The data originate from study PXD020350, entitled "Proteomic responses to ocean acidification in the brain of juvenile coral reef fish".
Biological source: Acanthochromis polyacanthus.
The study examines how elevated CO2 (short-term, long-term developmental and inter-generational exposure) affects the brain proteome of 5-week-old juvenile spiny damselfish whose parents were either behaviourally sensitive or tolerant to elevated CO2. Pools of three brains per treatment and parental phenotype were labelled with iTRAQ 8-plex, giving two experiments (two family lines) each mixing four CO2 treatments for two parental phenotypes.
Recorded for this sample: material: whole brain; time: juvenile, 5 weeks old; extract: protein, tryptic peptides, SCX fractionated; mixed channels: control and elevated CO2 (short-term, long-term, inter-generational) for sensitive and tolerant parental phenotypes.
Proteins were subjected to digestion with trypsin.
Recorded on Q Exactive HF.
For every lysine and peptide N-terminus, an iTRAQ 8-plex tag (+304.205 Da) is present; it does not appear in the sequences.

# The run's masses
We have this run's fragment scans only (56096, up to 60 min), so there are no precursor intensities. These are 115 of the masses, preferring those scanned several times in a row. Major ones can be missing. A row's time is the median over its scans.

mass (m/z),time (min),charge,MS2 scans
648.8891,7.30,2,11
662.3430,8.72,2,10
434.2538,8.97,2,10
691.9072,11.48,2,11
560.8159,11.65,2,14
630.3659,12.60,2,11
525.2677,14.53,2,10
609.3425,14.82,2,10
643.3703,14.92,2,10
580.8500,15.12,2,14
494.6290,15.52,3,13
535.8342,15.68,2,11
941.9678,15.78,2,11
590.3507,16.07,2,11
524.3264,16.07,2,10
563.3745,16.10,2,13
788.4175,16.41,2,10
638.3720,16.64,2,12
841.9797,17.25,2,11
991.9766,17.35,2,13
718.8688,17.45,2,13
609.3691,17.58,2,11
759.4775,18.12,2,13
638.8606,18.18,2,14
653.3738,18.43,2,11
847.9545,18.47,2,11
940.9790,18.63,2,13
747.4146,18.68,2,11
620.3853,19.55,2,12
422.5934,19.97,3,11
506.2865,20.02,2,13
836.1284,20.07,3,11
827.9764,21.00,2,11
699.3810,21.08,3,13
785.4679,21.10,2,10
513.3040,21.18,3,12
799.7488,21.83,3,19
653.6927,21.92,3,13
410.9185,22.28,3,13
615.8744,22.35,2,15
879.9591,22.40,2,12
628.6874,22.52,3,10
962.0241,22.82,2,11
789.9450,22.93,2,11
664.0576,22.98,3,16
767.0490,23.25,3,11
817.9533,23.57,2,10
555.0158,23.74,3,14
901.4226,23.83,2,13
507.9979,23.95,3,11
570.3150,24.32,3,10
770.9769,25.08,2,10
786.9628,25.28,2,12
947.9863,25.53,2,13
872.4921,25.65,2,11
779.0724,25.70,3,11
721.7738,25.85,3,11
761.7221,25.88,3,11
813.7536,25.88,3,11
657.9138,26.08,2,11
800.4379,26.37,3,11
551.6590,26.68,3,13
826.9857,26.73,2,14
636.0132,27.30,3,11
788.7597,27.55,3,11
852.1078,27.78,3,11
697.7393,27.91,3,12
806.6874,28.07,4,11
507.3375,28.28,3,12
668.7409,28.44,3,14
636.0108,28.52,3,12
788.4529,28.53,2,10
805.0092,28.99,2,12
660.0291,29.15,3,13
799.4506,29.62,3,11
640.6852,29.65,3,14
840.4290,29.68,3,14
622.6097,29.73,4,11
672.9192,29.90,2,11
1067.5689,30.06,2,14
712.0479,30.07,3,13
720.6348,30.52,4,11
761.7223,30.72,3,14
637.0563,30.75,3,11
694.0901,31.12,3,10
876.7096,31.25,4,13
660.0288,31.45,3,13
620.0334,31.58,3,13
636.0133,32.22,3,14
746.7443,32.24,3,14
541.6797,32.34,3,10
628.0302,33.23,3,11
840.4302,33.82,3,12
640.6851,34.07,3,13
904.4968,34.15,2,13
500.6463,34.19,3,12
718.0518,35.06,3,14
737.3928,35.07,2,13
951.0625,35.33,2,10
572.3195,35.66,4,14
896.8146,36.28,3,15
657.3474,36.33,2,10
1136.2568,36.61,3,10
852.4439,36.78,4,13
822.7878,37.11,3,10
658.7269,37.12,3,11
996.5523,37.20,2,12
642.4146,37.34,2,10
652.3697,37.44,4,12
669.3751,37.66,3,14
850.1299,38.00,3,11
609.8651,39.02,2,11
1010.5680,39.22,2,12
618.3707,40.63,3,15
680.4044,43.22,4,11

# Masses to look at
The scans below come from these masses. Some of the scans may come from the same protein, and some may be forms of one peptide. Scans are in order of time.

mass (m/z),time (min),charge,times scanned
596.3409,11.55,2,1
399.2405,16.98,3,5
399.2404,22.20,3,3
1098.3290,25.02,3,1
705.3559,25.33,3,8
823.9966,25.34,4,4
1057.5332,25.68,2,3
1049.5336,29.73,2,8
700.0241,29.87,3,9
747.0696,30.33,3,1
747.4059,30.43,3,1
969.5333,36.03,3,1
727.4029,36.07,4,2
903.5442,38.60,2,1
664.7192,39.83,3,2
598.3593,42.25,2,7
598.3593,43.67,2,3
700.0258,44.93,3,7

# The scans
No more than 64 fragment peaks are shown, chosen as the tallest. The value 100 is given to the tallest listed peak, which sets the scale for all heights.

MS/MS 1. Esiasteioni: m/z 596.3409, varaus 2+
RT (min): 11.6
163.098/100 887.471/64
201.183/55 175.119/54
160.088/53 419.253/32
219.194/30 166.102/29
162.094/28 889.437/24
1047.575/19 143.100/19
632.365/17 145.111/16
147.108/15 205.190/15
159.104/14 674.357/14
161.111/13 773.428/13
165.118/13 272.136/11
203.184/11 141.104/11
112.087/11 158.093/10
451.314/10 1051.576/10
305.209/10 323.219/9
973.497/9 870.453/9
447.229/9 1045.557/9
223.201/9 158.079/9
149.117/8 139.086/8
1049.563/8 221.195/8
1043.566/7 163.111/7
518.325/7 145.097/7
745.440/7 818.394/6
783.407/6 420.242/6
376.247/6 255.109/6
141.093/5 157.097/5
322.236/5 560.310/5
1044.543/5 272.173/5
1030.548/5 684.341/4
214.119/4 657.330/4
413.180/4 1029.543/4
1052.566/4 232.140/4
Peak annotations: 175.119 y1 +R, 447.229 y4 +SAN, 560.310 y5 +I, 674.357 y6 +N, 773.428 y7 +V, 419.253 b1 +N, 518.325 b2 +V, 632.365 b3 +N, 745.440 b4 +I, 158.093 y1-NH3, 272.136 y2-NH3, 657.330 y6-NH3, 112.087 imm. R-NH3, 305.209 tag ion
Possible peptides: {"NVNISANR": 0.99}
Protein: Cannabinoid receptor (A0A3Q1ETN6)

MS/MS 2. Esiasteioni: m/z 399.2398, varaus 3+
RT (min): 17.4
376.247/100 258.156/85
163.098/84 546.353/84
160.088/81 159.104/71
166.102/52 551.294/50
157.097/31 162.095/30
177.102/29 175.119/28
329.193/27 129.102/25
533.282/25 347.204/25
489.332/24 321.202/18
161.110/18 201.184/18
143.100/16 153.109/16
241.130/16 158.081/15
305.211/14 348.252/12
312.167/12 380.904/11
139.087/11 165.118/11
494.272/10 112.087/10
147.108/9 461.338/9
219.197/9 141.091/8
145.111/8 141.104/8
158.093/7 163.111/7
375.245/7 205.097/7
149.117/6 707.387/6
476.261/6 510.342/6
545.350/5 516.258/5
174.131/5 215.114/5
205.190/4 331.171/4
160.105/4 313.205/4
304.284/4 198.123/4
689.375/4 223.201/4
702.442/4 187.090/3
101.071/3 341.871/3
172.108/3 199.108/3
Peak annotations: 175.119 y1 +R, 347.204 y3 +AT, 494.272 y4 +F, 551.294 y5 +G, 707.387 y7 +GV, 376.247 b1 +A, 489.332 b2 +L, 546.353 b3 +G, 702.442 b5 +VG, 158.093 y1-NH3, 258.156 y2-H2O, 329.193 y3-H2O, 476.261 y4-H2O, 533.282 y5-H2O, 689.375 y7-H2O, 348.252 a1, 461.338 a2, 129.102 internal GV-CO, 157.097 internal GV, 177.102 internal GF-CO, 205.097 internal GF, 112.087 imm. R-NH3, 305.211 tag ion
Possible peptides: {"ALGVGFATR": 0.98}
Protein: Cellular retinoic acid-binding protein 1 (A0A3Q1GP87)

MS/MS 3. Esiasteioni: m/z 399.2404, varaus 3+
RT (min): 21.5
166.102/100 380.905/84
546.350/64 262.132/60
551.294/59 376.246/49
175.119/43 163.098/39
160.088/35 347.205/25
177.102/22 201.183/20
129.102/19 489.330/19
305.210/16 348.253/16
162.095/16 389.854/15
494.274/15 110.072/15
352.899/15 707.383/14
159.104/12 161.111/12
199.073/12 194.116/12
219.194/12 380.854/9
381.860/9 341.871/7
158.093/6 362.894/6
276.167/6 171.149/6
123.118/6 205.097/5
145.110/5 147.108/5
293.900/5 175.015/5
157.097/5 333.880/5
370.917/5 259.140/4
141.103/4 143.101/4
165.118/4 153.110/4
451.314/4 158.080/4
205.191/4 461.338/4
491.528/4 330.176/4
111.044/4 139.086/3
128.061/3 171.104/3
The same precursor as scan 2, but 4 min later. Recurring here: that scan's b1, b2, b3, y1, y3, y4, y5 and y7.
Peak annotations: 175.119 y1 +R, 276.167 y2 +T, 347.205 y3 +A, 494.274 y4 +F, 551.294 y5 +G, 707.383 y7 +GV, 376.246 b1 +A, 489.330 b2 +L, 546.350 b3 +G, 158.093 y1-NH3, 259.140 y2-NH3, 330.176 y3-NH3, 348.253 a1, 461.338 a2
Possible peptides: {"ALGVGFATR": 0.98}
Protein: Cellular retinoic acid-binding protein 1 (A0A3Q1GP87)

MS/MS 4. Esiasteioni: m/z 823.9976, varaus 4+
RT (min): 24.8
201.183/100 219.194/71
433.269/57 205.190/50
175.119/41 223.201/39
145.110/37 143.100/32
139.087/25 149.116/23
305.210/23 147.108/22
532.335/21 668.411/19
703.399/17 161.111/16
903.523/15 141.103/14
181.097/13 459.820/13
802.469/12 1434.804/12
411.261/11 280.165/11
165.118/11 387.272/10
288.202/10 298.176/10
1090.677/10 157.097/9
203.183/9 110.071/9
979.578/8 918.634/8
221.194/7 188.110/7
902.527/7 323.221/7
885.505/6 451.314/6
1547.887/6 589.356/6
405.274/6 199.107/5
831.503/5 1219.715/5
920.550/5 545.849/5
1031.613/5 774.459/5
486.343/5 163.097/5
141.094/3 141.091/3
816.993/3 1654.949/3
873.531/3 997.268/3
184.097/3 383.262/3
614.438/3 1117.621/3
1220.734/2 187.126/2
Peak annotations: 175.119 y1 +R, 288.202 y2 +I, 387.272 y3 +V, 486.343 y4 +V, 918.634 y5 +K, 459.820 y5++, 1090.677 y7 +GD, 545.849 y7++, 1219.715 y8 +E, 1434.804 y10 +SQ, 1547.887 y11 +I, 774.459 y11++, 979.578 y15++, 433.269 b1 +Q, 532.335 b2 +V, 589.356 b3 +G, 703.399 b4 +N, 802.469 b5 +V, 903.523 b6 +T, 668.411 b7++ +K, 816.993 b10++ +PTV, 873.531 b11++ +I, 451.314 y5-NH3++, 885.505 b6-H2O, 405.274 a1, 280.165 internal PTV-H2O, 298.176 internal PTV, 411.261 internal PTVI, 305.210 tag ion
Possible peptides: {"QVGNVTKPTVIISQEGDKVVIR": 0.99}
Protein: Cellular retinoic acid-binding protein 1 (A0A3Q1GP87)

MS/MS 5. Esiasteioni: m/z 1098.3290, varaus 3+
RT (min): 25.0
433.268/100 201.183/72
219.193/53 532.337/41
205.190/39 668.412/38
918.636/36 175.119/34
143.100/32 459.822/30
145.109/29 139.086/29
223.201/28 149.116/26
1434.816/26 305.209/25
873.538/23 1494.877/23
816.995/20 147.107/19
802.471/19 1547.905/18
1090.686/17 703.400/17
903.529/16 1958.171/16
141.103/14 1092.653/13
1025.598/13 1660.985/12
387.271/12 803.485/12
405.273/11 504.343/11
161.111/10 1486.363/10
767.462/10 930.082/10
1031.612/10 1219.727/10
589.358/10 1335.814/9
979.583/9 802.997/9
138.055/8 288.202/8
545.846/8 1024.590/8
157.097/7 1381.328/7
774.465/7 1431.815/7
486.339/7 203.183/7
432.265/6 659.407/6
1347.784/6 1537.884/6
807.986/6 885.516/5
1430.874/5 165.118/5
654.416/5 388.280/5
The same neutral mass as scan 4, in a different charge state and at about the same time. Shared peaks include scan 4's y5, y5++, y7, y7++, y8, y10, y11 and y15++.
Peak annotations: 175.119 y1 +R, 288.202 y2 +I, 387.271 y3 +V, 486.339 y4 +V, 918.636 y5 +K, 459.822 y5++, 1090.686 y7 +GD, 545.846 y7++, 1219.727 y8 +E, 1347.784 y9 +Q, 1434.816 y10 +S, 1547.905 y11 +I, 1660.985 y12 +I, 1958.171 y15 +PTV, 979.583 y15++, 1381.328 y20++, 433.268 b1 +Q, 532.337 b2 +V, 589.358 b3 +G, 703.400 b4 +N, 802.471 b5 +V, 1335.814 b7 +TK, 668.412 b7++, 767.462 b9++ +PT, 816.995 b10++ +V, 873.538 b11++ +I, 930.082 b12++ +I, 885.516 b6-H2O, 659.407 b7-H2O++, 807.986 b10-H2O++, 1494.877 b20-NH3++, 405.273 a1, 504.343 a2, 1092.653 precursor-NH3+++, 157.097 internal VG, 305.209 tag ion
Possible peptides: {"QVGNVTKPTVIISQEGDKVVIR": 0.99}
Protein: Cellular retinoic acid-binding protein 1 (A0A3Q1GP87)

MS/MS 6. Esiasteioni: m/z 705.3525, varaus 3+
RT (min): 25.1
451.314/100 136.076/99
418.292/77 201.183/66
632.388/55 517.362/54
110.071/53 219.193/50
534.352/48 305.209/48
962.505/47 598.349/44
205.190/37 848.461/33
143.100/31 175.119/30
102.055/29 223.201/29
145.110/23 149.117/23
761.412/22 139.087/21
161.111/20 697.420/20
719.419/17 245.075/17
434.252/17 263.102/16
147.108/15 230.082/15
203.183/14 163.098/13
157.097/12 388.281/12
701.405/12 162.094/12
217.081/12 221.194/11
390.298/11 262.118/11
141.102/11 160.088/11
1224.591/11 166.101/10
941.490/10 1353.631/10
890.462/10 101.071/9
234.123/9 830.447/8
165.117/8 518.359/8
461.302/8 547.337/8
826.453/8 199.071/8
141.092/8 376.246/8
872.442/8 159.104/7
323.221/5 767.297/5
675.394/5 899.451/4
Peak annotations: 451.314 y1 +K, 598.349 y2 +M(ox), 761.412 y3 +Y, 890.462 y4 +E, 418.292 b1 +L, 517.362 b2 +V, 632.388 b3 +D, 719.419 b4 +S, 848.461 b5 +E, 962.505 b6 +N, 1224.591 b8 +FD, 1353.631 b9 +E, 534.352 y2-CH4SO, 826.453 y4-CH4SO, 872.442 y4-H2O, 701.405 b4-H2O, 830.447 b5-H2O, 390.298 a1, 199.071 internal SE-H2O, 217.081 internal SE, 234.123 internal NF-CO, 245.075 internal DE, 262.118 internal NF, 263.102 internal FD, 102.055 imm. E, 136.076 imm. Y, 305.209 tag ion
Possible peptides: {"LVDSENFDEYM(ox)K": 0.90}
Protein: Cellular retinoic acid-binding protein 1 (A0A3Q1GP87)

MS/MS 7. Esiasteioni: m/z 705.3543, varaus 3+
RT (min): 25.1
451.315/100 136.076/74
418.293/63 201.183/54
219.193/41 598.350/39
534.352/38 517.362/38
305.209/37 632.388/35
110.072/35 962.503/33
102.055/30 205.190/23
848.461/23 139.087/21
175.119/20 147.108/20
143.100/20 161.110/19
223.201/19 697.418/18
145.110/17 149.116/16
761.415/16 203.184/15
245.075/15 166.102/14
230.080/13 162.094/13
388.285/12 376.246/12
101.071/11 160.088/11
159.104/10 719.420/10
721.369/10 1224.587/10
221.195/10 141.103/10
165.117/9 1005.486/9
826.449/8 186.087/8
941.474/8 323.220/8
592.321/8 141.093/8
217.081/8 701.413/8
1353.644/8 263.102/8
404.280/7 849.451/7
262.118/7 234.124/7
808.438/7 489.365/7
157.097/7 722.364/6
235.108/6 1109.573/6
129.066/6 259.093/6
The same precursor as scan 6 and at about the same time. Recurring here: scan 6's b4, b5, b6, b8, b9, y1, y2 and y3.
Peak annotations: 451.315 y1 +K, 598.350 y2 +M(ox), 761.415 y3 +Y, 1005.486 y5 +DE, 418.293 b1 +L, 517.362 b2 +V, 632.388 b3 +D, 719.420 b4 +S, 848.461 b5 +E, 962.503 b6 +N, 1109.573 b7 +F, 1224.587 b8 +D, 1353.644 b9 +E, 534.352 y2-CH4SO, 697.418 y3-CH4SO, 701.413 b4-H2O, 489.365 a2, 102.055 imm. E, 136.076 imm. Y, 305.209 tag ion
Possible peptides: {"LVDSENFDEYM(ox)K": 0.99}
Protein: Cellular retinoic acid-binding protein 1 (A0A3Q1GP87)

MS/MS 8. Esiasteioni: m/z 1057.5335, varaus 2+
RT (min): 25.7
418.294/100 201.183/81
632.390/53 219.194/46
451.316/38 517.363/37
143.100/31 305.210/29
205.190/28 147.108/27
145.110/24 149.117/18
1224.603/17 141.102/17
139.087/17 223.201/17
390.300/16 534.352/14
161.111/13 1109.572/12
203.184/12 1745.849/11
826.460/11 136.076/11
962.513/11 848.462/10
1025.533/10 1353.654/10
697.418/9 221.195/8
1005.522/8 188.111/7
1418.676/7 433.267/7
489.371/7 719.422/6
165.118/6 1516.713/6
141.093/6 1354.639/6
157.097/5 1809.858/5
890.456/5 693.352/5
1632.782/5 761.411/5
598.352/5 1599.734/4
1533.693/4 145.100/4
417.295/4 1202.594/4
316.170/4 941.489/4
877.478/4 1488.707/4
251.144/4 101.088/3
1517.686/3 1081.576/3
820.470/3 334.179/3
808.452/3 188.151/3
The same neutral mass as scan 7, in a different charge state. The peaks in common include scan 7's b5, b6, b7, b8, b9, y1, y2 and y3.
Peak annotations: 451.316 y1 +K, 598.352 y2 +M(ox), 761.411 y3 +Y, 890.456 y4 +E, 418.294 b1 +L, 517.363 b2 +V, 632.390 b3 +D, 719.422 b4 +S, 848.462 b5 +E, 962.513 b6 +N, 1109.572 b7 +F, 1224.603 b8 +D, 1353.654 b9 +E, 1516.713 b10 +Y, 534.352 y2-CH4SO, 697.418 y3-CH4SO, 826.460 y4-CH4SO, 941.489 y5-CH4SO, 1202.594 y7-CH4SO, 1418.676 y9-CH4SO, 1533.693 y10-CH4SO, 1599.734 b11-CH4SO, 390.300 a1, 489.371 a2, 820.470 a5, 1081.576 a7, 1488.707 a10, 1025.533 precursor-CH4SO++, 136.076 imm. Y, 305.210 tag ion
Possible peptides: {"LVDSENFDEYM(ox)K": 0.99}
Protein: Cellular retinoic acid-binding protein 1 (A0A3Q1GP87)

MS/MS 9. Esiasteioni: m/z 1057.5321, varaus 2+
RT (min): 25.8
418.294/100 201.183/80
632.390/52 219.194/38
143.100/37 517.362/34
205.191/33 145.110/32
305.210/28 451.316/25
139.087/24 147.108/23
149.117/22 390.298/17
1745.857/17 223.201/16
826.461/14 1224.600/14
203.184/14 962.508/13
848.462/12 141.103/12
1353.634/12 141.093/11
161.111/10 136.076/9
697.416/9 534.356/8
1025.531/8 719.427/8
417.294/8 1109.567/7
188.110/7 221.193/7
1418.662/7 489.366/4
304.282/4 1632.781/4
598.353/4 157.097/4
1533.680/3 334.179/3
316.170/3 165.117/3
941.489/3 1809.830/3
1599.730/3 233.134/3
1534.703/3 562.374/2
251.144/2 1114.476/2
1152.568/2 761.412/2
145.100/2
The same precursor as scan 8 and at about the same time. The peaks in common include that scan's b5, b6, b7, b8, b9, y1, y2 and y3.
Peak annotations: 451.316 y1 +K, 598.353 y2 +M(ox), 761.412 y3 +Y, 418.294 b1 +L, 517.362 b2 +V, 632.390 b3 +D, 719.427 b4 +S, 848.462 b5 +E, 962.508 b6 +N, 1109.567 b7 +F, 1224.600 b8 +D, 1353.634 b9 +E, 534.356 y2-CH4SO, 697.416 y3-CH4SO, 826.461 y4-CH4SO, 941.489 y5-CH4SO, 1418.662 y9-CH4SO, 390.298 a1, 489.366 a2, 1025.531 precursor-CH4SO++, 136.076 imm. Y, 305.210 tag ion
Possible peptides: {"LVDSENFDEYM(ox)K": 0.99}
Protein: Cellular retinoic acid-binding protein 1 (A0A3Q1GP87)

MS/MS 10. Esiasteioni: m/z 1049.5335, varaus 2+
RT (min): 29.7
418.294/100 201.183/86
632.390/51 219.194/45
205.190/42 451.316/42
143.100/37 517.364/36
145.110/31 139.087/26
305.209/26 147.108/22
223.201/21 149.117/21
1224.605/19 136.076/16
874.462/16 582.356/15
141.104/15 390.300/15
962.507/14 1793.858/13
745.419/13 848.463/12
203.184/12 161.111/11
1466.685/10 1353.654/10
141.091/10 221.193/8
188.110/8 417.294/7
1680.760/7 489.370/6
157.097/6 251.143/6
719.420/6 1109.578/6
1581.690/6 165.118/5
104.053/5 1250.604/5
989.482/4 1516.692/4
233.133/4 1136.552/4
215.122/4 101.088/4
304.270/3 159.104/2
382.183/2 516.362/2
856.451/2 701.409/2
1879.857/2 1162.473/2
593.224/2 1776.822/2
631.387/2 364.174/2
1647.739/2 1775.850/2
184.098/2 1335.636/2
Against scan 6, this peptide measures about 15.98 Da lighter. The peaks in common include that scan's b2, b3, b4, b5, b6, b8, b9 and y1. Moved by the same mass: scan 6's y2 to 582.356, y3 to 745.419, y4 to 874.462.
Peak annotations: 451.316 y1 +K, 582.356 y2 +M, 745.419 y3 +Y, 874.462 y4 +E, 989.482 y5 +D, 1136.552 y6 +F, 1250.604 y7 +N, 1466.685 y9 +SE, 1581.690 y10 +D, 1680.760 y11 +V, 418.294 b1 +L, 517.364 b2 +V, 632.390 b3 +D, 719.420 b4 +S, 848.463 b5 +E, 962.507 b6 +N, 1109.578 b7 +F, 1224.605 b8 +D, 1353.654 b9 +E, 1516.692 b10 +Y, 1647.739 b11 +M, 856.451 y4-H2O, 701.409 b4-H2O, 1335.636 b9-H2O, 390.300 a1, 489.370 a2, 104.053 imm. M, 136.076 imm. Y, 305.209 tag ion
Possible peptides: {"LVDSENFDEYMK": 0.99}
Protein: Cellular retinoic acid-binding protein 1 (A0A3Q1GP87)

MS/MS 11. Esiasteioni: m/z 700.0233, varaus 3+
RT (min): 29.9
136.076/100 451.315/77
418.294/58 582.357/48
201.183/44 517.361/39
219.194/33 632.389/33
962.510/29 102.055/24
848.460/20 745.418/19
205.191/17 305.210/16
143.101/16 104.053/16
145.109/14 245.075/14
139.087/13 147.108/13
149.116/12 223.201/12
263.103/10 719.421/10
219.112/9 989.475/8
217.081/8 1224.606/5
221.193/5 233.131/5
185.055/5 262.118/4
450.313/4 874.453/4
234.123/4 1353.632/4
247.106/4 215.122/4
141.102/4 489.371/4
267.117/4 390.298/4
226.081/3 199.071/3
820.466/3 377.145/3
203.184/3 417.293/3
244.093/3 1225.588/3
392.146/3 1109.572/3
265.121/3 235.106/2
Same neutral mass as scan 10, at another charge and at about the same time. The peaks in common include scan 10's b6, b7, b8, b9, y1, y2, y3 and y4.
Peak annotations: 451.315 y1 +K, 582.357 y2 +M, 745.418 y3 +Y, 874.453 y4 +E, 418.294 b1 +L, 517.361 b2 +V, 632.389 b3 +D, 719.421 b4 +S, 848.460 b5 +E, 962.510 b6 +N, 1109.572 b7 +F, 1224.606 b8 +D, 1353.632 b9 +E, 390.298 a1, 489.371 a2, 820.466 a5, 199.071 internal SE-H2O, 217.081 internal SE, 226.081 internal EN-H2O, 234.123 internal NF-CO, 235.106 internal FD-CO, 244.093 internal EN, 245.075 internal DE, 262.118 internal NF, 263.103 internal FD, 377.145 internal NFD, 392.146 internal FDE, 102.055 imm. E, 104.053 imm. M, 136.076 imm. Y, 305.210 tag ion
Possible peptides: {"LVDSENFDEYMK": 0.99}
Protein: Cellular retinoic acid-binding protein 1 (A0A3Q1GP87)

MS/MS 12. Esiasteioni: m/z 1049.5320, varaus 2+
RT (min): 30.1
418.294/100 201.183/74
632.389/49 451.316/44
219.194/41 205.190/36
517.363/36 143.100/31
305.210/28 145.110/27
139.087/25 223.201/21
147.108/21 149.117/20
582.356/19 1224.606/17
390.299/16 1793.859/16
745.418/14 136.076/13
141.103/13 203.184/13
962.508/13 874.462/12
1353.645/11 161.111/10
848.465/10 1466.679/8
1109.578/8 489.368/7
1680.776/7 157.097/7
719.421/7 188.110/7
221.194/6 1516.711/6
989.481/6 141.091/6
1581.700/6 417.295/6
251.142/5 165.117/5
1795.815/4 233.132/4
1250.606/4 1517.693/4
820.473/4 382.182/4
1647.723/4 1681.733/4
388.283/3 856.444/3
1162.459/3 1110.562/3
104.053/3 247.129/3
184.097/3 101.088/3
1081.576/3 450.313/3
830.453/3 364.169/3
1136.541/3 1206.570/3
Same neutral mass as scan 11, at another charge and at about the same time. Shared peaks include scan 11's b6, b7, b8, b9, y1, y2, y3 and y4.
Peak annotations: 451.316 y1 +K, 582.356 y2 +M, 745.418 y3 +Y, 874.462 y4 +E, 989.481 y5 +D, 1136.541 y6 +F, 1250.606 y7 +N, 1466.679 y9 +SE, 1581.700 y10 +D, 1680.776 y11 +V, 418.294 b1 +L, 517.363 b2 +V, 632.389 b3 +D, 719.421 b4 +S, 848.465 b5 +E, 962.508 b6 +N, 1109.578 b7 +F, 1224.606 b8 +D, 1353.645 b9 +E, 1516.711 b10 +Y, 1647.723 b11 +M, 856.444 y4-H2O, 830.453 b5-H2O, 1206.570 b8-H2O, 390.299 a1, 489.368 a2, 820.473 a5, 1081.576 a7, 104.053 imm. M, 136.076 imm. Y, 305.210 tag ion
Possible peptides: {"LVDSENFDEYMK": 0.99}
Protein: Cellular retinoic acid-binding protein 1 (A0A3Q1GP87)

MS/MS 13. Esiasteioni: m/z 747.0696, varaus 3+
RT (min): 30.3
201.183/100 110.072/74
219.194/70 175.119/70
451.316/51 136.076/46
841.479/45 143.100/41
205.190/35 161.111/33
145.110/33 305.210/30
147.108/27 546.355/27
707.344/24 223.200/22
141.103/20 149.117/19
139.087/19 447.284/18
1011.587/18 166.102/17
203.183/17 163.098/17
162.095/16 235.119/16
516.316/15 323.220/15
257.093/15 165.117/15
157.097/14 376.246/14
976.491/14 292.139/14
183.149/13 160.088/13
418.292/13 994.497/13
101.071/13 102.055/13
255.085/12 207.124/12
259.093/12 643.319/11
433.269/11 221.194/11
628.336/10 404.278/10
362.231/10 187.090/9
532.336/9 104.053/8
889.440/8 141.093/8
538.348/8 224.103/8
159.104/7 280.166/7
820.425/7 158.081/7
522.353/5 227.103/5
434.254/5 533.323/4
Peak annotations: 175.119 y1 +R, 516.316 y4 +LLD, 841.479 y7 +PLD, 1011.587 y9 +GI, 362.231 b1 +G, 707.344 b4 +TED, 820.425 b5 +I, 994.497 b7 +SS, 643.319 b10++ +PHG, 889.440 b6-H2O, 976.491 b7-H2O, 292.139 internal PHG, 102.055 imm. E, 110.072 imm. H, 305.210 tag ion
Possible peptides: {"GTEDISSPHGIPLDLLDR": 0.99}
Protein: RuvB-like helicase (A0A3Q1G437)

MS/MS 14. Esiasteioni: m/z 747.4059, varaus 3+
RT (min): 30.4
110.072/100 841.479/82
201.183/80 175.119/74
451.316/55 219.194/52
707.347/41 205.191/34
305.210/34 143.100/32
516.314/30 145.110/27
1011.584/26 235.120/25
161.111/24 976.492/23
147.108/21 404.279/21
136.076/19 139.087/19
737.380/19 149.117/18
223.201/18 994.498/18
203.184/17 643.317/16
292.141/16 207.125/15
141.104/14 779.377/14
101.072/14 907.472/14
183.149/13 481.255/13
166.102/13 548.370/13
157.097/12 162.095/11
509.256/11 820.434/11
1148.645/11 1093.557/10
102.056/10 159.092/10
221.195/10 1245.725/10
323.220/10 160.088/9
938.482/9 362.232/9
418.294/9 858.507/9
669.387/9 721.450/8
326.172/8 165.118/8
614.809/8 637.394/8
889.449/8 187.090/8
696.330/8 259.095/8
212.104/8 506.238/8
Peak annotations: 175.119 y1 +R, 516.314 y4 +LLD, 841.479 y7 +PLD, 1011.584 y9 +GI, 1148.645 y10 +H, 362.232 b1 +G, 707.347 b4 +TED, 820.434 b5 +I, 907.472 b6 +S, 994.498 b7 +S, 614.809 b9++ +PH, 643.317 b10++ +G, 889.449 b6-H2O, 976.492 b7-H2O, 292.141 internal PHG, 326.172 internal PLD, 102.056 imm. E, 110.072 imm. H
Possible peptides: {"GTEDISSPHGIPLDLLDR selected as M+1": 0.99}
Protein: RuvB-like helicase (A0A3Q1G437)

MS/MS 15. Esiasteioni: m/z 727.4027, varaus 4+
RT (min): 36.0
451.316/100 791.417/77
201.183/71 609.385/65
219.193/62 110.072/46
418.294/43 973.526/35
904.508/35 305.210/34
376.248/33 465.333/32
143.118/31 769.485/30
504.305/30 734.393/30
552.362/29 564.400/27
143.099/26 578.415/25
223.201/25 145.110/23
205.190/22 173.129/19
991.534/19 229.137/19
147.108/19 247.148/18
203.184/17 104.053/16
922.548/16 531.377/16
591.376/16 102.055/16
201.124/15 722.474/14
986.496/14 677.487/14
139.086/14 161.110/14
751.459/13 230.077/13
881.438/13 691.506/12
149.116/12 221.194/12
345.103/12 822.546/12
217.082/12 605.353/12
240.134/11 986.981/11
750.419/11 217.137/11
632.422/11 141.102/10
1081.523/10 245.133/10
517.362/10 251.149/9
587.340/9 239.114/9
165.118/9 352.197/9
Peak annotations: 451.316 y1 +K, 552.362 y2 +T, 609.385 y3 +G, 722.474 y4 +I, 922.548 y6 +AE, 376.248 b1 +A, 504.305 b2 +Q, 605.353 b3 +T, 734.393 b4 +E, 791.417 b5 +G, 904.508 b6 +I, 991.534 b7 +S, 591.376 y3-H2O, 587.340 b3-H2O, 973.526 b7-H2O, 352.197 internal LTH, 102.055 imm. E, 110.072 imm. H, 305.210 tag ion
Possible peptides: {"AQTEGISISEEALTHLAEIGTK": 0.99}
Protein: RuvB-like helicase (A0A3Q1G437)

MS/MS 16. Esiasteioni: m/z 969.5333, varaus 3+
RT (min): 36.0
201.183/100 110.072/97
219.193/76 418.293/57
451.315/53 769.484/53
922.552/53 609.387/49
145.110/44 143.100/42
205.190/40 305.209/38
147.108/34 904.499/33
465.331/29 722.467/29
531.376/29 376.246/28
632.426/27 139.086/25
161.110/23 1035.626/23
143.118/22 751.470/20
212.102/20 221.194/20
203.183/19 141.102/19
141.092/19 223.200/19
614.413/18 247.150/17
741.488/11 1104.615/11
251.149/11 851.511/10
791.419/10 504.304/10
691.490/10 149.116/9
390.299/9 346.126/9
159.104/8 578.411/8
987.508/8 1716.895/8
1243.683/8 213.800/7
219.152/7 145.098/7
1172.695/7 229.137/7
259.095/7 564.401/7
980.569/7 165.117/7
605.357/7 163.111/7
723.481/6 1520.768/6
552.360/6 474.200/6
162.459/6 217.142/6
The same neutral mass as scan 15, at another charge and at about the same time. Shared peaks include scan 15's b3, b5, b6, y1, y2, y3, y4 and y6.
Peak annotations: 451.315 y1 +K, 552.360 y2 +T, 609.387 y3 +G, 722.467 y4 +I, 851.511 y5 +E, 922.552 y6 +A, 1035.626 y7 +L, 1172.695 y8 +H, 376.246 b1 +A, 504.304 b2 +Q, 605.357 b3 +T, 791.419 b5 +EG, 904.499 b6 +I, 1104.615 b8 +SI, 1520.768 b12, 1716.895 b14-H2O, 110.072 imm. H, 305.209 tag ion
Possible peptides: {"AQTEGISISEEALTHLAEIGTK": 0.99}
Protein: RuvB-like helicase (A0A3Q1G437)

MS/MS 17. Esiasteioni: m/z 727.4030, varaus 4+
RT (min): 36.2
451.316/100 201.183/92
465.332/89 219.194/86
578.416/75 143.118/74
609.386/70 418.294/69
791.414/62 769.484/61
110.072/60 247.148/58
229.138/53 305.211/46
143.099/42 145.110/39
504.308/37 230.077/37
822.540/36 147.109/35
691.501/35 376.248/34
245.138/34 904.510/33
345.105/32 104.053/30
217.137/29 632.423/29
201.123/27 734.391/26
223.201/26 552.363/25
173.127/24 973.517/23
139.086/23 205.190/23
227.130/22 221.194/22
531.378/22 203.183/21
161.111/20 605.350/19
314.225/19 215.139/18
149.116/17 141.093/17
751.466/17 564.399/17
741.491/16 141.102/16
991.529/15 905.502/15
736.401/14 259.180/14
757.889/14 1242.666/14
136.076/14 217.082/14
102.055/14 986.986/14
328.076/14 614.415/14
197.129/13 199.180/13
The same precursor as scan 15 and at about the same time. Shared peaks include scan 15's b3, b4, b5, b6, b7, y1, y2 and y3.
Peak annotations: 451.316 y1 +K, 552.363 y2 +T, 609.386 y3 +G, 376.248 b1 +A, 504.308 b2 +Q, 605.350 b3 +T, 734.391 b4 +E, 791.414 b5 +G, 904.510 b6 +I, 991.529 b7 +S, 973.517 b7-H2O, 102.055 imm. E, 110.072 imm. H, 305.211 tag ion
Possible peptides: {"AQTEGISISEEALTHLAEIGTK": 0.90}
Protein: RuvB-like helicase (A0A3Q1G437)

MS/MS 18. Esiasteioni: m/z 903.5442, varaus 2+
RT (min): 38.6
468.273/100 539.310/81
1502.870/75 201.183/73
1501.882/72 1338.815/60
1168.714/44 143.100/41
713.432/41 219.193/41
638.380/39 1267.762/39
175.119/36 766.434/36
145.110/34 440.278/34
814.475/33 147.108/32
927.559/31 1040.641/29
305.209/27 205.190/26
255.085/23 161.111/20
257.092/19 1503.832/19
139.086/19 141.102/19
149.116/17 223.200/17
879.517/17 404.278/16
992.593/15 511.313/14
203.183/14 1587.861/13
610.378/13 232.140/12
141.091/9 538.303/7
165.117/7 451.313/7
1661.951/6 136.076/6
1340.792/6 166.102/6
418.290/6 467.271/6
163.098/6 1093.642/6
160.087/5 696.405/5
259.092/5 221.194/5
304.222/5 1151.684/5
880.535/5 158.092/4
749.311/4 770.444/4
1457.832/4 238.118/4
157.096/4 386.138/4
Peak annotations: 175.119 y1 +R, 232.140 y2 +G, 713.432 y7, 814.475 y8 +T, 927.559 y9 +L, 1040.641 y10 +L, 1168.714 y11 +Q, 1267.762 y12 +V, 1338.815 y13 +A, 468.273 b1 +Y, 539.310 b2 +A, 638.380 b3 +V, 766.434 b4 +Q, 879.517 b5 +L, 992.593 b6 +L, 1093.642 b7 +T, 158.092 y1-NH3, 696.405 y7-NH3, 1151.684 y11-NH3, 440.278 a1, 511.313 a2, 610.378 a3, 136.076 imm. Y, 305.209 tag ion
Possible peptides: {"YAVQLLTPASLLGR": 0.99}
Protein: RuvB-like helicase (A0A3Q1G437)

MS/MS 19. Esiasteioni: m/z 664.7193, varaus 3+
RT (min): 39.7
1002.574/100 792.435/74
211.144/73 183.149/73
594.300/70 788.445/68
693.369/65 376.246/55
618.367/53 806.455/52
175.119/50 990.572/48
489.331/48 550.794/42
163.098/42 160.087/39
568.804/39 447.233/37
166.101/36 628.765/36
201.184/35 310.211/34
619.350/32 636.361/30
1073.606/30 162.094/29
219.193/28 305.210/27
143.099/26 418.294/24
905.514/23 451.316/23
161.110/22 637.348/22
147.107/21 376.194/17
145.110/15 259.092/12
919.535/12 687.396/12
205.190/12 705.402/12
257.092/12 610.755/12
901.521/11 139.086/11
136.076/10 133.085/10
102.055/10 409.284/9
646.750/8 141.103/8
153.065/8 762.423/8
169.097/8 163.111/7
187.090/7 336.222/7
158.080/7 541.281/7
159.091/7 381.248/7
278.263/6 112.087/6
Peak annotations: 175.119 y1 +R, 376.194 y3 +SN, 447.233 y4 +A, 594.300 y5 +F, 693.369 y6 +V, 792.435 y7 +V, 905.514 y8 +I, 1002.574 y9 +P, 1073.606 y10 +A, 376.246 b1 +A, 489.331 b2 +L, 618.367 b3 +E, 705.402 b4 +S, 806.455 b5 +T, 919.535 b6 +I, 990.572 b7 +A, 687.396 b4-H2O, 788.445 b5-H2O, 901.521 b6-H2O, 141.103 internal AP-CO, 169.097 internal AP, 183.149 internal PI-CO, 211.144 internal PI, 310.211 internal PIV, 381.248 internal APIV, 102.055 imm. E, 112.087 imm. R-NH3, 305.210 tag ion
Possible peptides: {"ALESTIAPIVVFASNR": 0.99}
Protein: RuvB-like helicase (A0A3Q1G437)

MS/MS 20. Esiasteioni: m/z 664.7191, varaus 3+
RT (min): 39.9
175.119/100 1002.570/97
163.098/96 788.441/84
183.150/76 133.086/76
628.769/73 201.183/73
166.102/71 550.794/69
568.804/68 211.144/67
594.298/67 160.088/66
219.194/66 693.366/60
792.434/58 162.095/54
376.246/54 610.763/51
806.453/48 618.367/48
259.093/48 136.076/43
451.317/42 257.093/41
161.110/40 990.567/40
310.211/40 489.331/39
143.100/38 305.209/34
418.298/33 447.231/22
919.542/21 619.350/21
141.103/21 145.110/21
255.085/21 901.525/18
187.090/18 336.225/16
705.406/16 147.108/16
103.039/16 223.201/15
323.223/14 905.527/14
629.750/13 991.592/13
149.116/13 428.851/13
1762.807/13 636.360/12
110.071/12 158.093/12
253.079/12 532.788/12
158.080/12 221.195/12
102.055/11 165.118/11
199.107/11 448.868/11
The same precursor as scan 19 and at about the same time. Recurring here: scan 19's b7, y1, y4, y5, y6, y7, y8 and y9.
Peak annotations: 175.119 y1 +R, 447.231 y4 +ASN, 594.298 y5 +F, 693.366 y6 +V, 792.434 y7 +V, 905.527 y8 +I, 1002.570 y9 +P, 376.246 b1 +A, 489.331 b2 +L, 705.406 b4 +ES, 806.453 b5 +T, 919.542 b6 +I, 990.567 b7 +A, 158.093 y1-NH3, 788.441 b5-H2O, 901.525 b6-H2O, 310.211 internal PIV, 102.055 imm. E, 305.209 tag ion
Possible peptides: {"ALESTIAPIVVFASNR": 0.99}
Protein: RuvB-like helicase (A0A3Q1G437)

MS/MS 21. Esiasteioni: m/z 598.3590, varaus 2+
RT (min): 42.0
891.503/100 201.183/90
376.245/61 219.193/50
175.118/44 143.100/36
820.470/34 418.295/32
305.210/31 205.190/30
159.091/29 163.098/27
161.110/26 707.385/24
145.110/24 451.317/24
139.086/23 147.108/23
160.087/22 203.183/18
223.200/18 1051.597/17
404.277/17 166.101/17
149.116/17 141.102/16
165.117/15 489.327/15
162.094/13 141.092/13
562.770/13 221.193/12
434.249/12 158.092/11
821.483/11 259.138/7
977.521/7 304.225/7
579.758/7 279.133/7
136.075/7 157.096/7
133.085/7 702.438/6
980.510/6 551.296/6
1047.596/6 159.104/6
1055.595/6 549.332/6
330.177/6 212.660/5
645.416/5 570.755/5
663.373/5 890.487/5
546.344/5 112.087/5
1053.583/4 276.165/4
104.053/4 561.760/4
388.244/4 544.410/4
Same neutral mass as scan 3, in a different charge state, but 21 min later. Shared peaks include scan 3's b1, b2, b3, y1, y2, y5 and y7.
Peak annotations: 175.118 y1 +R, 276.165 y2 +T, 551.296 y5 +GFA, 707.385 y7 +GV, 820.470 y8 +L, 376.245 b1 +A, 489.327 b2 +L, 546.344 b3 +G, 645.416 b4 +V, 702.438 b5 +G, 158.092 y1-NH3, 259.138 y2-NH3, 330.177 y3-NH3, 112.087 imm. R-NH3, 305.210 tag ion
Possible peptides: {"ALGVGFATR": 0.98}
Protein: Cellular retinoic acid-binding protein 1 (A0A3Q1GP87)

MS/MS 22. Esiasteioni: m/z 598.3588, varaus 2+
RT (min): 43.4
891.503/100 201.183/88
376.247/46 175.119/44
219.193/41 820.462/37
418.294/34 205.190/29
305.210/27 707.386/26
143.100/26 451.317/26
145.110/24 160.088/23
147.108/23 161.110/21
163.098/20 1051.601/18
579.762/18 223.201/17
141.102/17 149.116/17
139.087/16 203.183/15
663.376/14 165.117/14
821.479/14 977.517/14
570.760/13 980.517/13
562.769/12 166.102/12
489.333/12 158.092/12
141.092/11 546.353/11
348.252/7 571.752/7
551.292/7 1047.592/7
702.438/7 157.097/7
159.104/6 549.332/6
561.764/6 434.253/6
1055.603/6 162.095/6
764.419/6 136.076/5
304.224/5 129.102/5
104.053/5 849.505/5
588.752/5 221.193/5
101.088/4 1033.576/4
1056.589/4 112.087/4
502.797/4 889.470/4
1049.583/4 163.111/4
Same precursor as scan 21. The peaks in common include that scan's b1, b2, b3, b5, y1, y5, y7 and y8.
Peak annotations: 175.119 y1 +R, 551.292 y5, 707.386 y7 +GV, 820.462 y8 +L, 376.247 b1 +A, 489.333 b2 +L, 546.353 b3 +G, 702.438 b5 +VG, 849.505 b6 +F, 158.092 y1-NH3, 348.252 a1, 112.087 imm. R-NH3, 305.210 tag ion
Possible peptides: {"ALGVGFATR": 0.98}
Protein: Cellular retinoic acid-binding protein 1 (A0A3Q1GP87)

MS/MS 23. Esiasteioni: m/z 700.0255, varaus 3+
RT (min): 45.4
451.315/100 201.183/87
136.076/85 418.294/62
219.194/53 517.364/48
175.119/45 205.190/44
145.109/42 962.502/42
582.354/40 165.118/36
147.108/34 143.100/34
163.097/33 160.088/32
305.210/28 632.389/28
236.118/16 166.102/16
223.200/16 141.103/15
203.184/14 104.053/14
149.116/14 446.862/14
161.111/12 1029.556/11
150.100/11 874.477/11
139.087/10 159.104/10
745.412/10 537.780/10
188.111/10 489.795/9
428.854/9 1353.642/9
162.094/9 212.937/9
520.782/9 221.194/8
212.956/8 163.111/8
The same neutral mass as scan 10, at another charge, but 16 min later. Recurring here: that scan's b1, b2, b3, b6, b9, y1, y2 and y3.
Peak annotations: 451.315 y1 +K, 582.354 y2 +M, 745.412 y3 +Y, 418.294 b1 +L, 517.364 b2 +V, 632.389 b3 +D, 962.502 b6 +SEN, 1353.642 b9 +FDE, 104.053 imm. M, 136.076 imm. Y, 305.210 tag ion
Possible peptides: {"LVDSENFDEYMK": 0.99}
Protein: Cellular retinoic acid-binding protein 1 (A0A3Q1GP87)

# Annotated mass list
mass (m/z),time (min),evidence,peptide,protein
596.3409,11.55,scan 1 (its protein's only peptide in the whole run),NVNISANR,Cannabinoid receptor (A0A3Q1ETN6) (rests on one peptide)
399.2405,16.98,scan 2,ALGVGFATR,Cellular retinoic acid-binding protein 1 (A0A3Q1GP87)
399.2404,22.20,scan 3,ALGVGFATR,Cellular retinoic acid-binding protein 1 (A0A3Q1GP87)
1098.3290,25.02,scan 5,QVGNVTKPTVIISQEGDKVVIR,Cellular retinoic acid-binding protein 1 (A0A3Q1GP87)
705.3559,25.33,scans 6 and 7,LVDSENFDEYM(ox)K,Cellular retinoic acid-binding protein 1 (A0A3Q1GP87)
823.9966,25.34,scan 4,QVGNVTKPTVIISQEGDKVVIR,Cellular retinoic acid-binding protein 1 (A0A3Q1GP87)
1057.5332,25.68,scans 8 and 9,LVDSENFDEYM(ox)K,Cellular retinoic acid-binding protein 1 (A0A3Q1GP87)
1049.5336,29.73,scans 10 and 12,LVDSENFDEYMK,Cellular retinoic acid-binding protein 1 (A0A3Q1GP87)
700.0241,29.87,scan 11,LVDSENFDEYMK,Cellular retinoic acid-binding protein 1 (A0A3Q1GP87)
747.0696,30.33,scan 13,GTEDISSPHGIPLDLLDR,RuvB-like helicase (A0A3Q1G437)
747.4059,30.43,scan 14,GTEDISSPHGIPLDLLDR selected as M+1,RuvB-like helicase (A0A3Q1G437)
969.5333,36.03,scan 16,AQTEGISISEEALTHLAEIGTK,RuvB-like helicase (A0A3Q1G437)
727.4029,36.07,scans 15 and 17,AQTEGISISEEALTHLAEIGTK,RuvB-like helicase (A0A3Q1G437)
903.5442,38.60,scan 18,YAVQLLTPASLLGR,RuvB-like helicase (A0A3Q1G437)
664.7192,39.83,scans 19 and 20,ALESTIAPIVVFASNR,RuvB-like helicase (A0A3Q1G437)
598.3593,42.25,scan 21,ALGVGFATR,Cellular retinoic acid-binding protein 1 (A0A3Q1GP87)
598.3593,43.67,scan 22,ALGVGFATR,Cellular retinoic acid-binding protein 1 (A0A3Q1GP87)
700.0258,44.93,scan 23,LVDSENFDEYMK,Cellular retinoic acid-binding protein 1 (A0A3Q1GP87)

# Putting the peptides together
- Scans 2, 3, 4, 5, 6, 7, 8, 9, 10, 11, 12, 21, 22 and 23: 3 peptides of Cellular retinoic acid-binding protein 1 (A0A3Q1GP87). These scans cover residues 11-53 of its 132 residues.
- Scans 13, 14, 15, 16, 17, 18, 19 and 20: 4 peptides of RuvB-like helicase (A0A3Q1G437). These scans cover residues 318-333, 340-357, 379-400 and 405-418 of its 456 residues.